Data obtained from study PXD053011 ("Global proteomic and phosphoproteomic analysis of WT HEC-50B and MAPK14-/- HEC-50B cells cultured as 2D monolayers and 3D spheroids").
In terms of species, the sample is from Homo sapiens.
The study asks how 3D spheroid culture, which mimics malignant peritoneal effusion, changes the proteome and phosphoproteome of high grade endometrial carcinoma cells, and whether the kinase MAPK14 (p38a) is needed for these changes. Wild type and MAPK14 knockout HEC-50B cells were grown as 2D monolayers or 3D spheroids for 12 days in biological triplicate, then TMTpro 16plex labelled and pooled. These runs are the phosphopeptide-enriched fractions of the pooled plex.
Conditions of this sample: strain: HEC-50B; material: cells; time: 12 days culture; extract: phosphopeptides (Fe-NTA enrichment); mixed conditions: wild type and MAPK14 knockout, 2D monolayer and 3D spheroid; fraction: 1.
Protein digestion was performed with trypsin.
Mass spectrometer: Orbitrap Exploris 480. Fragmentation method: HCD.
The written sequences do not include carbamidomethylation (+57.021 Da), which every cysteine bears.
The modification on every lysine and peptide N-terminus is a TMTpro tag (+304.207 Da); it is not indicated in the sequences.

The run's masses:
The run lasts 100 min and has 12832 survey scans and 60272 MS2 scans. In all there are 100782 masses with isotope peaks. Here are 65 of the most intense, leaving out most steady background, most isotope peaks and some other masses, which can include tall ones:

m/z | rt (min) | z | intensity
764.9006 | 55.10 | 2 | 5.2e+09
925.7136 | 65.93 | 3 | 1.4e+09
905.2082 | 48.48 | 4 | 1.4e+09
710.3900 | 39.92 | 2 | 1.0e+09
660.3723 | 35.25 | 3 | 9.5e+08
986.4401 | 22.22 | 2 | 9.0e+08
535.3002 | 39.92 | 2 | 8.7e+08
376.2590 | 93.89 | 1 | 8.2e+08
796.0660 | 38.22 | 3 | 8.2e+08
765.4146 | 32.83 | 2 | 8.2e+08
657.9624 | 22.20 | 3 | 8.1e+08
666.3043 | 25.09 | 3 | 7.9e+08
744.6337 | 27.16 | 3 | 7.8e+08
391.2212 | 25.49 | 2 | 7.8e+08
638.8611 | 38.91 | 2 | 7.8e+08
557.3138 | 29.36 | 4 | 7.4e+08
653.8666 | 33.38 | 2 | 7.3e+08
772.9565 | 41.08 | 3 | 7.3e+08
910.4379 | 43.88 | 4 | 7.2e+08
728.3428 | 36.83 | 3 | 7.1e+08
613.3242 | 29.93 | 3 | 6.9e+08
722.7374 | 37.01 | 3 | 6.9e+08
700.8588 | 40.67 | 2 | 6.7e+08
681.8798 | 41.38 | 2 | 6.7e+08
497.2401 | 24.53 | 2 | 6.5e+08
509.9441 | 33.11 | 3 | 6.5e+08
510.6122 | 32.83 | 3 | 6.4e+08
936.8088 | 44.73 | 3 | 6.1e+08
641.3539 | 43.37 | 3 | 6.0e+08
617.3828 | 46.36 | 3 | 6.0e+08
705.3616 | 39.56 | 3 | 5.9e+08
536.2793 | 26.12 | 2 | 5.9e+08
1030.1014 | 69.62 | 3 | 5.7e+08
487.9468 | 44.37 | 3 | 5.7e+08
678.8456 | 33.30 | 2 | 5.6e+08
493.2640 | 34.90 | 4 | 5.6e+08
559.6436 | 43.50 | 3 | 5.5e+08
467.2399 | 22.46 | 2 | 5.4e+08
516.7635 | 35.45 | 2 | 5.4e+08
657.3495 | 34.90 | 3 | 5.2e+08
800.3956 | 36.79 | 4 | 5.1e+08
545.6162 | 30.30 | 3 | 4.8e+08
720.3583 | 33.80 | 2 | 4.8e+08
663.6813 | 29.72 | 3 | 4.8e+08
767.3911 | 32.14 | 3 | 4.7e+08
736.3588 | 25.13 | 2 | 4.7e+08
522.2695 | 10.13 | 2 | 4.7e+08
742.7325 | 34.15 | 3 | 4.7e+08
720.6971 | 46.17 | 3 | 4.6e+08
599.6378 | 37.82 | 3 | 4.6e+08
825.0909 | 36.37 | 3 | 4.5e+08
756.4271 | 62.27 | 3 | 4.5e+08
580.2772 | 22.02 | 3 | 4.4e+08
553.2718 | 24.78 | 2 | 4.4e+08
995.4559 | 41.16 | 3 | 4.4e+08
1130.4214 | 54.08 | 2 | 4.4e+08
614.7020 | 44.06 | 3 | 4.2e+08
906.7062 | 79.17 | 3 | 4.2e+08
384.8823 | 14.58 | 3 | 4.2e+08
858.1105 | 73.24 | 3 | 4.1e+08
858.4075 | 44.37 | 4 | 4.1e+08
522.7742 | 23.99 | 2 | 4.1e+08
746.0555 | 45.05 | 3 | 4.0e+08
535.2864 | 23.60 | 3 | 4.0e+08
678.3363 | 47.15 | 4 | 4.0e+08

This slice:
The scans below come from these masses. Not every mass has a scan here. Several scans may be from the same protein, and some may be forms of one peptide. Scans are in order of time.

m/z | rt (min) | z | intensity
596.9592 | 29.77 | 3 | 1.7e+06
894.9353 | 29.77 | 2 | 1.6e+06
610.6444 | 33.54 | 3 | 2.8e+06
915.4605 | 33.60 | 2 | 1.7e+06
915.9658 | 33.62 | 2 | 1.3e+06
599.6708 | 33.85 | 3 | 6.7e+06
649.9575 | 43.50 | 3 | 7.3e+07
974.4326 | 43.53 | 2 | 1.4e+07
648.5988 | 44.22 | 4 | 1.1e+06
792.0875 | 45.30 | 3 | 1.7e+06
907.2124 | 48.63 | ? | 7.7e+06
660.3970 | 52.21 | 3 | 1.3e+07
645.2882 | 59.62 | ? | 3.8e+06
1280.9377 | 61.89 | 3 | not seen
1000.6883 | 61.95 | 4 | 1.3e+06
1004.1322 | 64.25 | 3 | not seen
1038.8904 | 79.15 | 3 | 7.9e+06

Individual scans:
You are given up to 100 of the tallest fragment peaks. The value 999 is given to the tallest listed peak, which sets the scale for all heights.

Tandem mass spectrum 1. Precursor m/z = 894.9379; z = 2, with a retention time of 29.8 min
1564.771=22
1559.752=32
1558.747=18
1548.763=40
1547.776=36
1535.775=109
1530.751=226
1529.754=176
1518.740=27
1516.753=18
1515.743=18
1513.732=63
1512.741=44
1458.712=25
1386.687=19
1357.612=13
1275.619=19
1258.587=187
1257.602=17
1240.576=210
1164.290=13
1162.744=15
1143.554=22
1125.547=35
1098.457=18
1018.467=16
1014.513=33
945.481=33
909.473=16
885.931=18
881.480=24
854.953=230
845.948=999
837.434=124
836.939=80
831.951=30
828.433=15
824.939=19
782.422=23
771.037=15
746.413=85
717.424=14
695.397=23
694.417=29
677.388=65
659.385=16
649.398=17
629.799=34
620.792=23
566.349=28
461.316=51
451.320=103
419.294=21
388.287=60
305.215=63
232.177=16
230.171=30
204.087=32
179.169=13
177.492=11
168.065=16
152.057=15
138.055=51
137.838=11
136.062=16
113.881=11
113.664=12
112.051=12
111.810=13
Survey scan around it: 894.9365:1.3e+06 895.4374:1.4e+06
Putative peptide: RSES[+79.9663]YSEDK (probable)
What each peak is:
- 305.215: intact tag
- 451.320: y1
- 461.316: b1
- 566.349: y2
- 620.792: b8-H3PO4^2+
- 649.398: a3
- 659.385: b3-H2O
- 677.388: b3
- 695.397: y3
- 746.413: b4-H3PO4
- 782.422: y4
- 845.948: parent-H3PO4^2+
- 885.931: parent-H2O^2+
- 909.473: b5-H3PO4
- 945.481: y5
- 1014.513: y6-H3PO4
- 1125.547: b7-H3PO4
- 1143.554: y7-H3PO4
- 1240.576: b8-H3PO4

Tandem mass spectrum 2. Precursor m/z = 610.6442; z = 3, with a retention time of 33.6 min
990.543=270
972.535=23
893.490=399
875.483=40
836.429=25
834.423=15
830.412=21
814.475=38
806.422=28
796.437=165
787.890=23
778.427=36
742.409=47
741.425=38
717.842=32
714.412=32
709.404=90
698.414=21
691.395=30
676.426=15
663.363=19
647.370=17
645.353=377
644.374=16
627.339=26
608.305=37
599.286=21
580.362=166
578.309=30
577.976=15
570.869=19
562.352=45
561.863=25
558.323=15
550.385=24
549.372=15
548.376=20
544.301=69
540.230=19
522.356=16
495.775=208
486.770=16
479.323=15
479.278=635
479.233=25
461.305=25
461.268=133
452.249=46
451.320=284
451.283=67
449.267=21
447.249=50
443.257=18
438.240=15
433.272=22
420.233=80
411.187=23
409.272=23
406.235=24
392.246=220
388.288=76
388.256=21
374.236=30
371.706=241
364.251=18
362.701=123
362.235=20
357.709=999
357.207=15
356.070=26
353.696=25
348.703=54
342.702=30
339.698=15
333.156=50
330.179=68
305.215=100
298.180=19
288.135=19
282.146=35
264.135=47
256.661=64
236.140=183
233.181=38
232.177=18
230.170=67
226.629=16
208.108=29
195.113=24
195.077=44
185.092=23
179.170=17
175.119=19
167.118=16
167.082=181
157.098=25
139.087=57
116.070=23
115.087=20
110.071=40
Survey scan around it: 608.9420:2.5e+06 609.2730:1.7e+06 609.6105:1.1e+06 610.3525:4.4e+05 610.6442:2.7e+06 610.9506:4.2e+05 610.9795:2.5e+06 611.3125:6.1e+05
Putative peptide: SSPS[+79.9663]PPPSEEK (confident)
What each peak is:
- 157.098: internal SP-CO
- 167.082: internal SP-H2O
- 167.118: internal PP-CO
- 185.092: internal SP
- 195.113: internal PP
- 264.135: internal PPS-H2O
- 282.146: internal PPS
- 305.215: intact tag
- 364.251: a1
- 392.246: b1
- 411.187: internal PPSE
- 438.240: y5-H2O^2+
- 447.249: y5^2+
- 451.283: a2
- 451.320: y1
- 461.268: b2-H2O
- 479.278: b2
- 486.770: y6-H2O^2+
- 495.775: y6^2+
- 540.230: internal PPSEE
- 544.301: y7^2+
- 558.323: b3-H2O
- 562.352: y2-H2O
- 580.362: y2
- 627.339: y9-H3PO4^2+
- 645.353: b4-H3PO4
- 691.395: y3-H2O
- 709.404: y3
- 742.409: b5-H3PO4
- 778.427: y4-H2O
- 796.437: y4
- 875.483: y5-H2O
- 893.490: y5
- 972.535: y6-H2O
- 990.543: y6

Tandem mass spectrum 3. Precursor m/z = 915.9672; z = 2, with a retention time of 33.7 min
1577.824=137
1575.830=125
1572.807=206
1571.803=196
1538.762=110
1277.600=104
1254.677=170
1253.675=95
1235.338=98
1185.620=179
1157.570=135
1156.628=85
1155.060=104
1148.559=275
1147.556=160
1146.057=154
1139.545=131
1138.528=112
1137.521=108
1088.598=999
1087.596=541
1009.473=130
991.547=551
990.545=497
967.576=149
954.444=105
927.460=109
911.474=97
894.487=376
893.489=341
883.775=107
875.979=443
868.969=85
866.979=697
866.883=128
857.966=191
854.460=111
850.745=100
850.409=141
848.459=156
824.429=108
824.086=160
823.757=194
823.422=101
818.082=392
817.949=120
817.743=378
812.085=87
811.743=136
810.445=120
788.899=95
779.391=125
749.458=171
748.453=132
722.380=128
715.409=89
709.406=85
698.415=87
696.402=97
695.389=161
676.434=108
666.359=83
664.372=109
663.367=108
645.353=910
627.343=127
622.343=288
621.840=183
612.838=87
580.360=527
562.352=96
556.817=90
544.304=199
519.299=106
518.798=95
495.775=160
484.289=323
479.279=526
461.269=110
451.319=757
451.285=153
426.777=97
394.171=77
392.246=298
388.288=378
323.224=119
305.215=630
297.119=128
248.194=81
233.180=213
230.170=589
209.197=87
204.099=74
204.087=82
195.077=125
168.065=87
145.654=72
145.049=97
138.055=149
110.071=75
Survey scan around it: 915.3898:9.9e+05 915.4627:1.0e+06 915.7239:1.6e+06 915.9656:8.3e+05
Putative peptide: SSPS[+79.9663]PPPSEEK selected as M+1 (confident)
What each peak is:
- 305.215: intact tag
- 392.246: b1
- 451.285: a2
- 451.319: y1
- 461.269: b2-H2O
- 479.279: b2
- 495.775: y6^2+
- 544.304: y7^2+
- 562.352: y2-H2O
- 580.360: y2
- 627.343: y9-H3PO4^2+
- 645.353: b4-H3PO4
- 709.406: y3
- 893.489: y5
- 894.487: y5 isotope
- 990.545: y6
- 991.547: y6 isotope
- 1087.596: y7
- 1088.598: y7 isotope
- 1156.628: y8-H3PO4
- 1253.675: y9-H3PO4
- 1254.677: y9-H3PO4 isotope

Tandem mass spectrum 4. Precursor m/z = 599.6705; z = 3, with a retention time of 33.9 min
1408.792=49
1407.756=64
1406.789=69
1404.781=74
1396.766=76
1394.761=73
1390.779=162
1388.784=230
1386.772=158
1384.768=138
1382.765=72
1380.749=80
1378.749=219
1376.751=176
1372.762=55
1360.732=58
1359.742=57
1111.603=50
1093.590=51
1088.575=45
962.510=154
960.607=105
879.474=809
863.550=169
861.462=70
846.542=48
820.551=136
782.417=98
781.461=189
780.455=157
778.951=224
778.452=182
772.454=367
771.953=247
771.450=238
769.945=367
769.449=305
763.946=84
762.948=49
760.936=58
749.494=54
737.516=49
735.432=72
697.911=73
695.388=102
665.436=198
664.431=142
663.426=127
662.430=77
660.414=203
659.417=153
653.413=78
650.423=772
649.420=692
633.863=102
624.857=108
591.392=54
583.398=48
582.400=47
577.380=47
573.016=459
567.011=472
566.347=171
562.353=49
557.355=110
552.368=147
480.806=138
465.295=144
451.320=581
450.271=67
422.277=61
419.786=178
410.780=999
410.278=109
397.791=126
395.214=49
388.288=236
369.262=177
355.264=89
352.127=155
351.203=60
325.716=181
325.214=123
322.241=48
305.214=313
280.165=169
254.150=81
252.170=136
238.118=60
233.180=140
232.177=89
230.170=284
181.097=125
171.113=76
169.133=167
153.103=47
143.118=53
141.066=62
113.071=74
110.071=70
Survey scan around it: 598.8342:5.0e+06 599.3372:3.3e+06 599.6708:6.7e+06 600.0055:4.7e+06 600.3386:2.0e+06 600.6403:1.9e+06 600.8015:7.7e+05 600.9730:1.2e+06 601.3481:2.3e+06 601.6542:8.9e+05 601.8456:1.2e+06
Putative peptide: KT[+79.9663]PSEDK (confident)
What each peak is:
- 305.214: intact tag
- 369.262: b1^2+
- 410.780: b2-H3PO4^2+
- 451.320: y1
- 566.347: y2
- 567.011: parent-H3PO4^3+
- 624.857: b6-H3PO4^2+
- 695.388: y3
- 737.516: b1
- 782.417: y4
- 820.551: b2-H3PO4
- 861.462: y5-H2O
- 879.474: y5
- 962.510: y6-H3PO4

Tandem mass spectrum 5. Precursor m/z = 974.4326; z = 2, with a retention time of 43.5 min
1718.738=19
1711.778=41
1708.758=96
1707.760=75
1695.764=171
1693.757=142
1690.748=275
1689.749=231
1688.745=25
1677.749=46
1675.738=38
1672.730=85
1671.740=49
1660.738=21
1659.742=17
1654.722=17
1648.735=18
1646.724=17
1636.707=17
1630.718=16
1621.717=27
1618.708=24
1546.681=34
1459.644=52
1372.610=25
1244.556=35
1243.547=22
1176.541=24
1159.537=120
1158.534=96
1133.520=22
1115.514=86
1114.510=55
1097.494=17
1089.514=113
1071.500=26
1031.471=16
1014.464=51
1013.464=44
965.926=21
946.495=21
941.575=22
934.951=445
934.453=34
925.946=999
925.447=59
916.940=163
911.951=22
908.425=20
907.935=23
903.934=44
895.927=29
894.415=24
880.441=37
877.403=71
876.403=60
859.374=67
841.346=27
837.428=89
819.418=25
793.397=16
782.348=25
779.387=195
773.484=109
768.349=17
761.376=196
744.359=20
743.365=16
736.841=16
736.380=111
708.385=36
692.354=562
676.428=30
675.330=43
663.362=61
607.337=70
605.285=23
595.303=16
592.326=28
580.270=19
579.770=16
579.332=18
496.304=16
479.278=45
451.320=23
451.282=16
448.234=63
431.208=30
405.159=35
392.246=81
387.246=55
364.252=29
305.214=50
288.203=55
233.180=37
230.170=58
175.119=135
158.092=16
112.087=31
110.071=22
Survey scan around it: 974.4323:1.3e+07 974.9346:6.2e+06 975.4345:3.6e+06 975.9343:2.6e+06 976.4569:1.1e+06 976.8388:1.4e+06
Putative peptide: SSQETHDS[+79.9663]PFCLR (confident)
What each peak is:
- 110.071: imm. H
- 112.087: imm. R-NH3
- 158.092: y1-NH3
- 175.119: y1
- 288.203: y2
- 305.214: intact tag
- 364.252: a1
- 392.246: b1
- 405.159: internal PFC
- 431.208: y3-NH3
- 448.234: y3
- 451.282: a2
- 479.278: b2
- 579.770: b8-H3PO4^2+
- 580.270: b8-H3PO4^2+ isotope
- 595.303: y4
- 607.337: b3
- 675.330: y5-NH3
- 692.354: y5
- 708.385: a4
- 736.380: b4
- 761.376: y6-H3PO4
- 819.418: b5-H2O
- 837.428: b5
- 841.346: y6-H2O
- 876.403: y7-H3PO4
- 925.447: parent-H3PO4^2+
- 965.926: parent-NH3^2+
- 1013.464: y8-H3PO4
- 1014.464: y8-H3PO4 isotope
- 1071.500: b7-H2O
- 1089.514: b7
- 1114.510: y9-H3PO4
- 1158.534: b8-H3PO4
- 1159.537: b8-H3PO4 isotope
- 1243.547: y10-H3PO4

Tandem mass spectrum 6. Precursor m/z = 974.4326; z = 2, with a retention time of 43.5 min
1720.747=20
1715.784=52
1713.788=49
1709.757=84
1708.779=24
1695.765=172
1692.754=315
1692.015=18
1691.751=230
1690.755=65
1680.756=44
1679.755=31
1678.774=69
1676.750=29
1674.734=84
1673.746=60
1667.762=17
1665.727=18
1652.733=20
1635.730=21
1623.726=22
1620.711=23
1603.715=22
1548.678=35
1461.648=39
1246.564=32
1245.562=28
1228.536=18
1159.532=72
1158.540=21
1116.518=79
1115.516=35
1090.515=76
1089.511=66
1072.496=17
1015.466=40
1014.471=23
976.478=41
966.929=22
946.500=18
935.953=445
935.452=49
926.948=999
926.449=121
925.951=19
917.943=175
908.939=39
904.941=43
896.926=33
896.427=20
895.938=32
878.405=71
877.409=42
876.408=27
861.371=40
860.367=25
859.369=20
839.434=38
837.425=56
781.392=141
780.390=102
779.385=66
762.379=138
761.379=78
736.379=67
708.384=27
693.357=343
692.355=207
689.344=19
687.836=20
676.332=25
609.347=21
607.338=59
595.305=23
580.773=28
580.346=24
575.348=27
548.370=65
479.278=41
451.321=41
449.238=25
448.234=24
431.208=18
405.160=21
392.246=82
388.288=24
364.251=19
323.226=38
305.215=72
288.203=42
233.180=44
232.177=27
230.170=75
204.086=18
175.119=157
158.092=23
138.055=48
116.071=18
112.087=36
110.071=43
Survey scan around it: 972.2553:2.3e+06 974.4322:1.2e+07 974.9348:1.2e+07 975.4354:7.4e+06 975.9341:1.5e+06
Same precursor as scan 5 and at about the same time. The peaks in common include that scan's b4, b5, b7, y1, y2, y3, y4 and y5.
Putative peptide: SSQETHDS[+79.9663]PFCLR (confident)
What each peak is:
- 110.071: imm. H
- 112.087: imm. R-NH3
- 158.092: y1-NH3
- 175.119: y1
- 288.203: y2
- 305.215: intact tag
- 364.251: a1
- 392.246: b1
- 431.208: y3-NH3
- 448.234: y3
- 479.278: b2
- 595.305: y4
- 607.338: b3
- 692.355: y5
- 708.384: a4
- 736.379: b4
- 761.379: y6-H3PO4
- 837.425: b5
- 876.408: y7-H3PO4
- 1072.496: b7-NH3
- 1089.511: b7
- 1090.515: b7 isotope
- 1158.540: b8-H3PO4

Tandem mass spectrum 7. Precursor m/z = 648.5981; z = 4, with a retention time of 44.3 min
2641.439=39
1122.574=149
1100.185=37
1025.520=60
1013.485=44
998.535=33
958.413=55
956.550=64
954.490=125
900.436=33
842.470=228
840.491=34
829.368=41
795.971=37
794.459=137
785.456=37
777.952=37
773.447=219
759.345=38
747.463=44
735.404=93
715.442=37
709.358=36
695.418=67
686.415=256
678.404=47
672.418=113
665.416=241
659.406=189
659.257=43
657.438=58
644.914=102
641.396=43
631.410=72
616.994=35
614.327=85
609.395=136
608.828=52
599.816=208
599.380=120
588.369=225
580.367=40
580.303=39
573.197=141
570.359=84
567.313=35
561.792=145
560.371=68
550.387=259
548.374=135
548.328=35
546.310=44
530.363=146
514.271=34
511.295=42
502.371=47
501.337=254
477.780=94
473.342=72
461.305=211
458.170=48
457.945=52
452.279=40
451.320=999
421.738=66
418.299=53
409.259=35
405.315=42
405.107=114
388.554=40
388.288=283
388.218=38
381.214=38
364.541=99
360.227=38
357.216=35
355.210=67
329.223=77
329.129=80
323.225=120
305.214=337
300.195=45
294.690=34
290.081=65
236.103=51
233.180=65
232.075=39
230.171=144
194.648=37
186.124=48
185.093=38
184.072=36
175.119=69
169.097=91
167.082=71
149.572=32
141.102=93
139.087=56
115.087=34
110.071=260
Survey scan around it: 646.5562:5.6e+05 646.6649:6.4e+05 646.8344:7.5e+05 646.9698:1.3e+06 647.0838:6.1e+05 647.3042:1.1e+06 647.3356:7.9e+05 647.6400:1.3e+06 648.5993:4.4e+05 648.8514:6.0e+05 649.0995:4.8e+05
Putative peptide: PVSANS[+79.9663]PKPACEDVK (confident)
What each peak is:
- 141.102: internal PA-CO
- 169.097: internal PA
- 232.075: internal AC
- 290.081: internal CE
- 305.214: intact tag
- 329.129: internal PAC
- 405.107: internal CED
- 451.320: y1
- 458.170: internal PACE
- 473.342: a2
- 501.337: b2
- 502.371: internal PK-CO
- 530.363: internal PK
- 550.387: y2
- 560.371: a3
- 561.792: y7^2+
- 570.359: b3-H2O
- 573.197: internal PACED
- 588.369: b3
- 631.410: a4
- 641.396: b4-H2O
- 659.406: b4
- 665.416: y3
- 686.415: b8-H3PO4^2+
- 735.404: b8^2+
- 773.447: b5
- 777.952: y8^2+
- 794.459: y4
- 842.470: b6-H3PO4
- 954.490: y5
- 1025.520: y6
- 1122.574: y7

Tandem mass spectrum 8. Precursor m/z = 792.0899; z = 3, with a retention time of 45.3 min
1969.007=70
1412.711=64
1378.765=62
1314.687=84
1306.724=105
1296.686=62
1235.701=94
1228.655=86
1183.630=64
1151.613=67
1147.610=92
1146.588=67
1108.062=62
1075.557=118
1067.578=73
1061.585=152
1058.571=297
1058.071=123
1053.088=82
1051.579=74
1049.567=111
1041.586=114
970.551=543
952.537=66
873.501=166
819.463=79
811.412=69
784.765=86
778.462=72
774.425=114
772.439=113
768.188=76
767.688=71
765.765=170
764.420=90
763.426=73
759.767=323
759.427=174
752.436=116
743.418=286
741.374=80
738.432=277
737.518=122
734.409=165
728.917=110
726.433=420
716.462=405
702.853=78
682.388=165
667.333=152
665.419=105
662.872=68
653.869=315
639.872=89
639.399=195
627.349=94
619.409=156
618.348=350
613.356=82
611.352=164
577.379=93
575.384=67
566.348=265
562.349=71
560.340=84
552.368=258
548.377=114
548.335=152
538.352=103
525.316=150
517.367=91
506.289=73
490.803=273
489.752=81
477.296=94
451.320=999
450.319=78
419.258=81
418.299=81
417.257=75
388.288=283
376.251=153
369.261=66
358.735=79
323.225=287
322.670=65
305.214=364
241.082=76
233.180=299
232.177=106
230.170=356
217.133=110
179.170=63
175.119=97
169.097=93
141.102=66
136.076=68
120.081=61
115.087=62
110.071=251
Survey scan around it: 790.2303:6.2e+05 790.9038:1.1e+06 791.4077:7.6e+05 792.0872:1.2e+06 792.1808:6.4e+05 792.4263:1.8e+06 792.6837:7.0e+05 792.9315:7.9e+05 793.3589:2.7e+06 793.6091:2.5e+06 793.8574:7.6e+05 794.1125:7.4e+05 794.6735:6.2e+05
Putative peptide: KQDS[+79.9663]GEAPFSSTK (confident)
What each peak is:
- 120.081: imm. F
- 305.214: intact tag
- 369.261: b1^2+
- 451.320: y1
- 490.803: b3^2+
- 525.316: b4-H3PO4^2+
- 552.368: y2
- 618.348: b6-H3PO4^2+
- 639.399: y3
- 653.869: b7-H3PO4^2+
- 667.333: b6^2+
- 702.853: b7^2+
- 726.433: y4
- 737.518: b1
- 759.427: parent-H3PO4^3+
- 759.767: parent-H3PO4^3+ isotope
- 873.501: y5
- 952.537: y6-H2O
- 970.551: y6
- 1041.586: y7
- 1147.610: b4
- 1235.701: b6-H3PO4
- 1296.686: y10-H3PO4
- 1306.724: b7-H3PO4

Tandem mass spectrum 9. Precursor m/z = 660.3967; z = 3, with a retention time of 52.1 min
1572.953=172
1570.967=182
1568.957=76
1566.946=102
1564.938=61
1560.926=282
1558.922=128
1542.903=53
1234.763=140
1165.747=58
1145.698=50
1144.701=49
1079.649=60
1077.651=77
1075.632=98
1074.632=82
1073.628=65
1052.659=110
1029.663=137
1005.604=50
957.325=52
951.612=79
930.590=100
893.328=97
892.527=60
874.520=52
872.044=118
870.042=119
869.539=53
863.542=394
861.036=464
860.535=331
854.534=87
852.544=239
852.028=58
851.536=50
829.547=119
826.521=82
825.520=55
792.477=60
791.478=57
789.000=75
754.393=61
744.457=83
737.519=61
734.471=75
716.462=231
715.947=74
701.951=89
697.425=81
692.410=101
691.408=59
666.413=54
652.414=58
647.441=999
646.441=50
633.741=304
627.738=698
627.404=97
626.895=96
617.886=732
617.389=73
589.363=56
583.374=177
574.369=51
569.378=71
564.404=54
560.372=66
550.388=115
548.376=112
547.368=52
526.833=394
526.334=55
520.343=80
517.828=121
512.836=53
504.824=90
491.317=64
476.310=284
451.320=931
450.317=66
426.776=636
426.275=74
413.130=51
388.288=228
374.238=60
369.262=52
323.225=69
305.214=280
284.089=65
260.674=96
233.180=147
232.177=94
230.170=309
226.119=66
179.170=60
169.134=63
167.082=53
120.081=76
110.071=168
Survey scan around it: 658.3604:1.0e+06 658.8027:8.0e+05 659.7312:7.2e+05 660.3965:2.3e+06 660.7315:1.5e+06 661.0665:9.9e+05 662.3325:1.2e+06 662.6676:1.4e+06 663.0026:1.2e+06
Putative peptide: KDVTLS[+79.9663]PVK (confident)
What each peak is:
- 305.214: intact tag
- 369.262: b1^2+
- 426.776: b2^2+
- 451.320: y1
- 476.310: b3^2+
- 517.828: b4-H2O^2+
- 526.833: b4^2+
- 550.388: y2
- 574.369: b5-H2O^2+
- 583.374: b5^2+
- 617.886: b6-H3PO4^2+
- 627.738: parent-H3PO4^3+
- 647.441: y3
- 666.413: b7-H3PO4^2+
- 715.947: b8-H3PO4^2+
- 716.462: y4-H3PO4
- 737.519: b1
- 829.547: y5-H3PO4
- 852.544: b2
- 930.590: y6-H3PO4
- 951.612: b3
- 1029.663: y7-H3PO4
- 1052.659: b4
- 1165.747: b5
- 1234.763: b6-H3PO4

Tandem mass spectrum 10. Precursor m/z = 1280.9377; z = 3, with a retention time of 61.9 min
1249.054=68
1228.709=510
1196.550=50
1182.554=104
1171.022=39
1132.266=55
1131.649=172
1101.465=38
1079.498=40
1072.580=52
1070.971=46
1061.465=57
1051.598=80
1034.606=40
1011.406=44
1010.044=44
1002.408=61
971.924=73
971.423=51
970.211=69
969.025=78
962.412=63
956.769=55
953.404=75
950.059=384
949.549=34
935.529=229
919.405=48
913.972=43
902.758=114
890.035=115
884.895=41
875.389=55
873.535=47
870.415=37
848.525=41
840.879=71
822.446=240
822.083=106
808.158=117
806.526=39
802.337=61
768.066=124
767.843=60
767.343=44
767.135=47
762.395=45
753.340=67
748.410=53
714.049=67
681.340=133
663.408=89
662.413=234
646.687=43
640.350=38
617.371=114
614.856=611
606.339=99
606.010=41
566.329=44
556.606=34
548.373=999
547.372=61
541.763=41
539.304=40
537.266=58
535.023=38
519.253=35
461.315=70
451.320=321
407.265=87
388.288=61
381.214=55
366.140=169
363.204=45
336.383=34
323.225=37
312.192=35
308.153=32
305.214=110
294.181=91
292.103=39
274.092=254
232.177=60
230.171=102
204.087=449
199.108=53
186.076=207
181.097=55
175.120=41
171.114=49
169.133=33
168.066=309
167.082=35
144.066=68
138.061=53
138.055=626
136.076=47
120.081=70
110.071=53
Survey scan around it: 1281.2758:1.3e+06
Putative peptide: RSS[+79.9663]MSSCGSSGYFSSSPTLSSSPPVLCNPK selected as M+1 (unlikely) or RS[+79.9663]SMSSCGSSGYFSSSPTLSSSPPVLCNPK selected as M+1 (unlikely) or RSSMS[+79.9663]SCGSSGYFSSSPTLSSSPPVLCNPK selected as M+1 (unlikely) or RSSMSSCGSS[+79.9663]GYFSSSPTLSSSPPVLCNPK selected as M+1 (unlikely)
What each peak is (best match):
- 120.081: imm. F
- 136.076: imm. Y
- 294.181: internal PPV
- 305.214: intact tag
- 312.192: internal PTL
- 381.214: internal SPPV
- 407.265: internal PPVL
- 451.320: y1
- 461.315: b1
- 548.373: y2
- 566.329: y7^2+
- 606.339: y8-NH3^2+
- 614.856: y8^2+
- 617.371: b3-H3PO4
- 662.413: y3
- 681.340: internal PPVLCN
- 748.410: b4-H3PO4
- 767.343: b12-H3PO4^2+
- 767.843: b12-H3PO4^2+ isotope
- 822.446: y4
- 840.879: b13-H3PO4^2+
- 935.529: y5
- 971.423: b16-H3PO4^2+
- 971.924: b16-H3PO4^2+ isotope
- 1011.406: b16-H2O^2+
- 1034.606: y6
- 1131.649: y7
- 1228.709: y8

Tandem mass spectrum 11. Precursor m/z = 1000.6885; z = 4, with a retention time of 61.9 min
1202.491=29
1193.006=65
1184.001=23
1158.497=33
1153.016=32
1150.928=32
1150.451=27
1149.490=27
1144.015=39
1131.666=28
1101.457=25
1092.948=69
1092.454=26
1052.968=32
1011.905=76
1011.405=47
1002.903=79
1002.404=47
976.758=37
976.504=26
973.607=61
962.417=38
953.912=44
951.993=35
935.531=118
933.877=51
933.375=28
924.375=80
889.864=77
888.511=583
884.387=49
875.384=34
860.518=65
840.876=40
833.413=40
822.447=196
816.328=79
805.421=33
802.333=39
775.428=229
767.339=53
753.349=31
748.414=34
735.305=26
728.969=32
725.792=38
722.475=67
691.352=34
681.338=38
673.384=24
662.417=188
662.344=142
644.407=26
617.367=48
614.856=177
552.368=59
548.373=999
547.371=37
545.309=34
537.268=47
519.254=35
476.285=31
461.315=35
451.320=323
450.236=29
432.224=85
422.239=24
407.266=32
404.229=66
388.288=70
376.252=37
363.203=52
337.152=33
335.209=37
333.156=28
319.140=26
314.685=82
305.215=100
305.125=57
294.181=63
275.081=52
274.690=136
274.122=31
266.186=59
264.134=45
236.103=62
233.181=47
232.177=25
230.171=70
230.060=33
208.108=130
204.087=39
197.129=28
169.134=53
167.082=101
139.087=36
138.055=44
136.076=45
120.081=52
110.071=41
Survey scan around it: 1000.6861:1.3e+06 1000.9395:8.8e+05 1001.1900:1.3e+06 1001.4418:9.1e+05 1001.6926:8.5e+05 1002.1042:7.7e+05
Putative peptide: RS[+79.9663]SMSSCGSSGYFSSS[+79.9663]PTLSSS[+79.9663]PPVLCNPK (possible) or RS[+79.9663]SMSSCGSSGYFSSS[+79.9663]PTLS[+79.9663]SSPPVLCNPK (unlikely) or RS[+79.9663]SMSSCGSSGYFSSS[+79.9663]PTLSS[+79.9663]SPPVLCNPK (unlikely) or RS[+79.9663]SMSSCGSSGYFSS[+79.9663]SPTLSSS[+79.9663]PPVLCNPK (unlikely)
What each peak is (best match):
- 120.081: imm. F
- 136.076: imm. Y
- 169.134: internal PV-CO
- 197.129: internal PV
- 274.122: internal LC
- 274.690: y2^2+
- 275.081: internal CN
- 294.181: internal PPV
- 305.215: intact tag
- 407.266: internal PPVL
- 451.320: y1
- 461.315: b1
- 548.373: y2
- 614.856: y8^2+
- 617.367: b3-H3PO4
- 644.407: y3-H2O
- 662.417: y3
- 681.338: internal PPVLCN
- 725.792: b11-H2O^2+
- 748.414: b4-H3PO4
- 767.339: b12-H3PO4^2+
- 805.421: y4-NH3
- 816.328: b12^2+
- 822.447: y4
- 833.413: y12-NH3^2+
- 840.876: b13-H3PO4^2+
- 884.387: b14-H3PO4^2+
- 889.864: b13^2+
- 924.375: b14-H2O^2+
- 933.375: b14^2+
- 933.877: b14^2+ isotope
- 935.531: y5
- 1011.405: b16-H3PO4^2+
- 1011.905: b16-H3PO4^2+ isotope
- 1150.928: b18-NH3^2+

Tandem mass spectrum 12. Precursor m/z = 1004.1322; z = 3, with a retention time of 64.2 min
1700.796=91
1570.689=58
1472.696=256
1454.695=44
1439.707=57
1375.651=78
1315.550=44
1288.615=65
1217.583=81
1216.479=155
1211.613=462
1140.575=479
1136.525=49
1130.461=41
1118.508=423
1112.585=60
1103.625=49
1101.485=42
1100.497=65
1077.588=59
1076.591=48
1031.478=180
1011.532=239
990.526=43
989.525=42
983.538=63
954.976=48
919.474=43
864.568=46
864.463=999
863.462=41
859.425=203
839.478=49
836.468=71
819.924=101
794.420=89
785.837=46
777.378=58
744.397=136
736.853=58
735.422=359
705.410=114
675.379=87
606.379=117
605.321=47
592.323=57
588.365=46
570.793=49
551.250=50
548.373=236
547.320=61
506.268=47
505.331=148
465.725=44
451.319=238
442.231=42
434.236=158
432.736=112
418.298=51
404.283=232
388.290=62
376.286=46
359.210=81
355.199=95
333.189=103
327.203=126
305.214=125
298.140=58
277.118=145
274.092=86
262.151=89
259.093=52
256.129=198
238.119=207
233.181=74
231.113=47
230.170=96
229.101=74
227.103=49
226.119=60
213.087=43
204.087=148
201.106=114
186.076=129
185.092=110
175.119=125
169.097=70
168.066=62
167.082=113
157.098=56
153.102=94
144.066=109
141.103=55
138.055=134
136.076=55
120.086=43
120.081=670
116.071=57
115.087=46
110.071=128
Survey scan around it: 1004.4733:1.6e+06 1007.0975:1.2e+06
Putative peptide: VTTEEFEAPMPSAVSGDDS[+79.9663]QLTASR selected as M+1 (confident)
What each peak is:
- 120.081: imm. F
- 141.103: internal AP-CO
- 157.098: internal PS-CO
- 167.082: internal PS-H2O
- 169.097: internal AP
- 175.119: y1
- 185.092: internal PS
- 201.106: internal PM-CO
- 229.101: internal PM
- 238.119: internal PSA-H2O
- 256.129: internal PSA
- 259.093: internal EE
- 262.151: y2
- 277.118: internal EF
- 298.140: internal EAP
- 305.214: intact tag
- 333.189: y3
- 355.199: internal PSAV
- 376.286: a1
- 404.283: b1
- 434.236: y4
- 442.231: internal PSAVS
- 505.331: b2
- 547.320: y5
- 588.365: b3-H2O
- 606.379: b3
- 675.379: y6
- 735.422: b4
- 736.853: y15-H3PO4^2+
- 744.397: y7-H3PO4
- 785.837: y15^2+
- 836.468: a5
- 859.425: y8-H3PO4
- 864.463: b5
- 983.538: a6
- 1011.532: b6
- 1031.478: y10-H3PO4
- 1112.585: a7
- 1118.508: y11-H3PO4
- 1140.575: b7
- 1211.613: b8
- 1216.479: y11
- 1217.583: y12-H3PO4
- 1288.615: y13-H3PO4
- 1315.550: y12
- 1375.651: y14-H3PO4
- 1439.707: b10
- 1472.696: y15-H3PO4
- 1700.796: y17-H3PO4

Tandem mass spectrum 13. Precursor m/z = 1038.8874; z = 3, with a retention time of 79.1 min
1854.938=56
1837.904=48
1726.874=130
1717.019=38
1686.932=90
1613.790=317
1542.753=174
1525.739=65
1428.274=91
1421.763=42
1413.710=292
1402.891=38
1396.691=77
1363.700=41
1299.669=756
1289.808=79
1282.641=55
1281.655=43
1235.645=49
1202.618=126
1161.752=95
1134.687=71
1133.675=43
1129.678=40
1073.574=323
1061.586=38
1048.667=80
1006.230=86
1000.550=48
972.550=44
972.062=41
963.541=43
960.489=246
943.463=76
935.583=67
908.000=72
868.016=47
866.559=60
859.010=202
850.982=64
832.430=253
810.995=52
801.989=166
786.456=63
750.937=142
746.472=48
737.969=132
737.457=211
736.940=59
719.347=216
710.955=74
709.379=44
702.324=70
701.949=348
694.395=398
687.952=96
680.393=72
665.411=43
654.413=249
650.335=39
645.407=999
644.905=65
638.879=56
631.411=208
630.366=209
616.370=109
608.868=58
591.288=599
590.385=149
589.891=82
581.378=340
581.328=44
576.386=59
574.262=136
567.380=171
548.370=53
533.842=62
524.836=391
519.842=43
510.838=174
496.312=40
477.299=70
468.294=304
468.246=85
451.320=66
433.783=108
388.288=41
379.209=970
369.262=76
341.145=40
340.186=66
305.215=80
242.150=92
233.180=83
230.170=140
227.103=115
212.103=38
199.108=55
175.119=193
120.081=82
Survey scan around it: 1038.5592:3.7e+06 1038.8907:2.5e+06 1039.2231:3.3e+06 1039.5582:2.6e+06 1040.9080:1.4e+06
Putative peptide: unknown

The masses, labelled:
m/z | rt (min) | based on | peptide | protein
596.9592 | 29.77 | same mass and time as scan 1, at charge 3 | RSES[+79.9663]YSEDK | BOD1L1
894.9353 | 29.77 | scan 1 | RSES[+79.9663]YSEDK | BOD1L1
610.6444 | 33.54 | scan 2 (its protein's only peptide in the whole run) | SSPS[+79.9663]PPPSEEK | SNX11 (rests on one peptide)
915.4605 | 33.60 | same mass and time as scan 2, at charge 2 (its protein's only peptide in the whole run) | SSPS[+79.9663]PPPSEEK | SNX11 (rests on one peptide)
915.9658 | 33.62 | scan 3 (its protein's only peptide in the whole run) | SSPS[+79.9663]PPPSEEK selected as M+1 | SNX11 (rests on one peptide)
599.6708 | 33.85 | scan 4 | KT[+79.9663]PSEDK | BOD1L1
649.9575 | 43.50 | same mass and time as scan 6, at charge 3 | SSQETHDS[+79.9663]PFCLR | DEPTOR
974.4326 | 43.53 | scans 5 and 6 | SSQETHDS[+79.9663]PFCLR | DEPTOR
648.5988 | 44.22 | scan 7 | PVSANS[+79.9663]PKPACEDVK | TTC3
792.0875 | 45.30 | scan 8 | KQDS[+79.9663]GEAPFSSTK | TTC3
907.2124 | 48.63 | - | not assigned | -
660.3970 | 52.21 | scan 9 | KDVTLS[+79.9663]PVK | BOD1L1
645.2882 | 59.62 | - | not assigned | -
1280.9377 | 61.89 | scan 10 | RSS[+79.9663]MSSCGSSGYFSSSPTLSSSPPVLCNPK selected as M+1 (only a guess) | DEPTOR, if the peptide is right
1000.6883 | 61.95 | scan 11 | RS[+79.9663]SMSSCGSSGYFSSS[+79.9663]PTLSSS[+79.9663]PPVLCNPK (only a guess) | DEPTOR, if the peptide is right
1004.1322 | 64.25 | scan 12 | VTTEEFEAPMPSAVSGDDS[+79.9663]QLTASR selected as M+1 | BOD1L1
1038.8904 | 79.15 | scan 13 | not assigned | -

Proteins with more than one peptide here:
- Scans 1, 4, 9 and 12: 4 peptides of Biorientation of chromosomes in cell division protein 1-like 1 (BOD1L1, Q8NFC6). These scans cover residues 732-738, 867-875, 1526-1534 and 2110-2134 of its 3051 residues.
- Scans 7 and 8: 2 peptides of E3 ubiquitin-protein ligase TTC3 (TTC3, P53804). These scans cover residues 1006-1018 and 1239-1253 of its 2025 residues.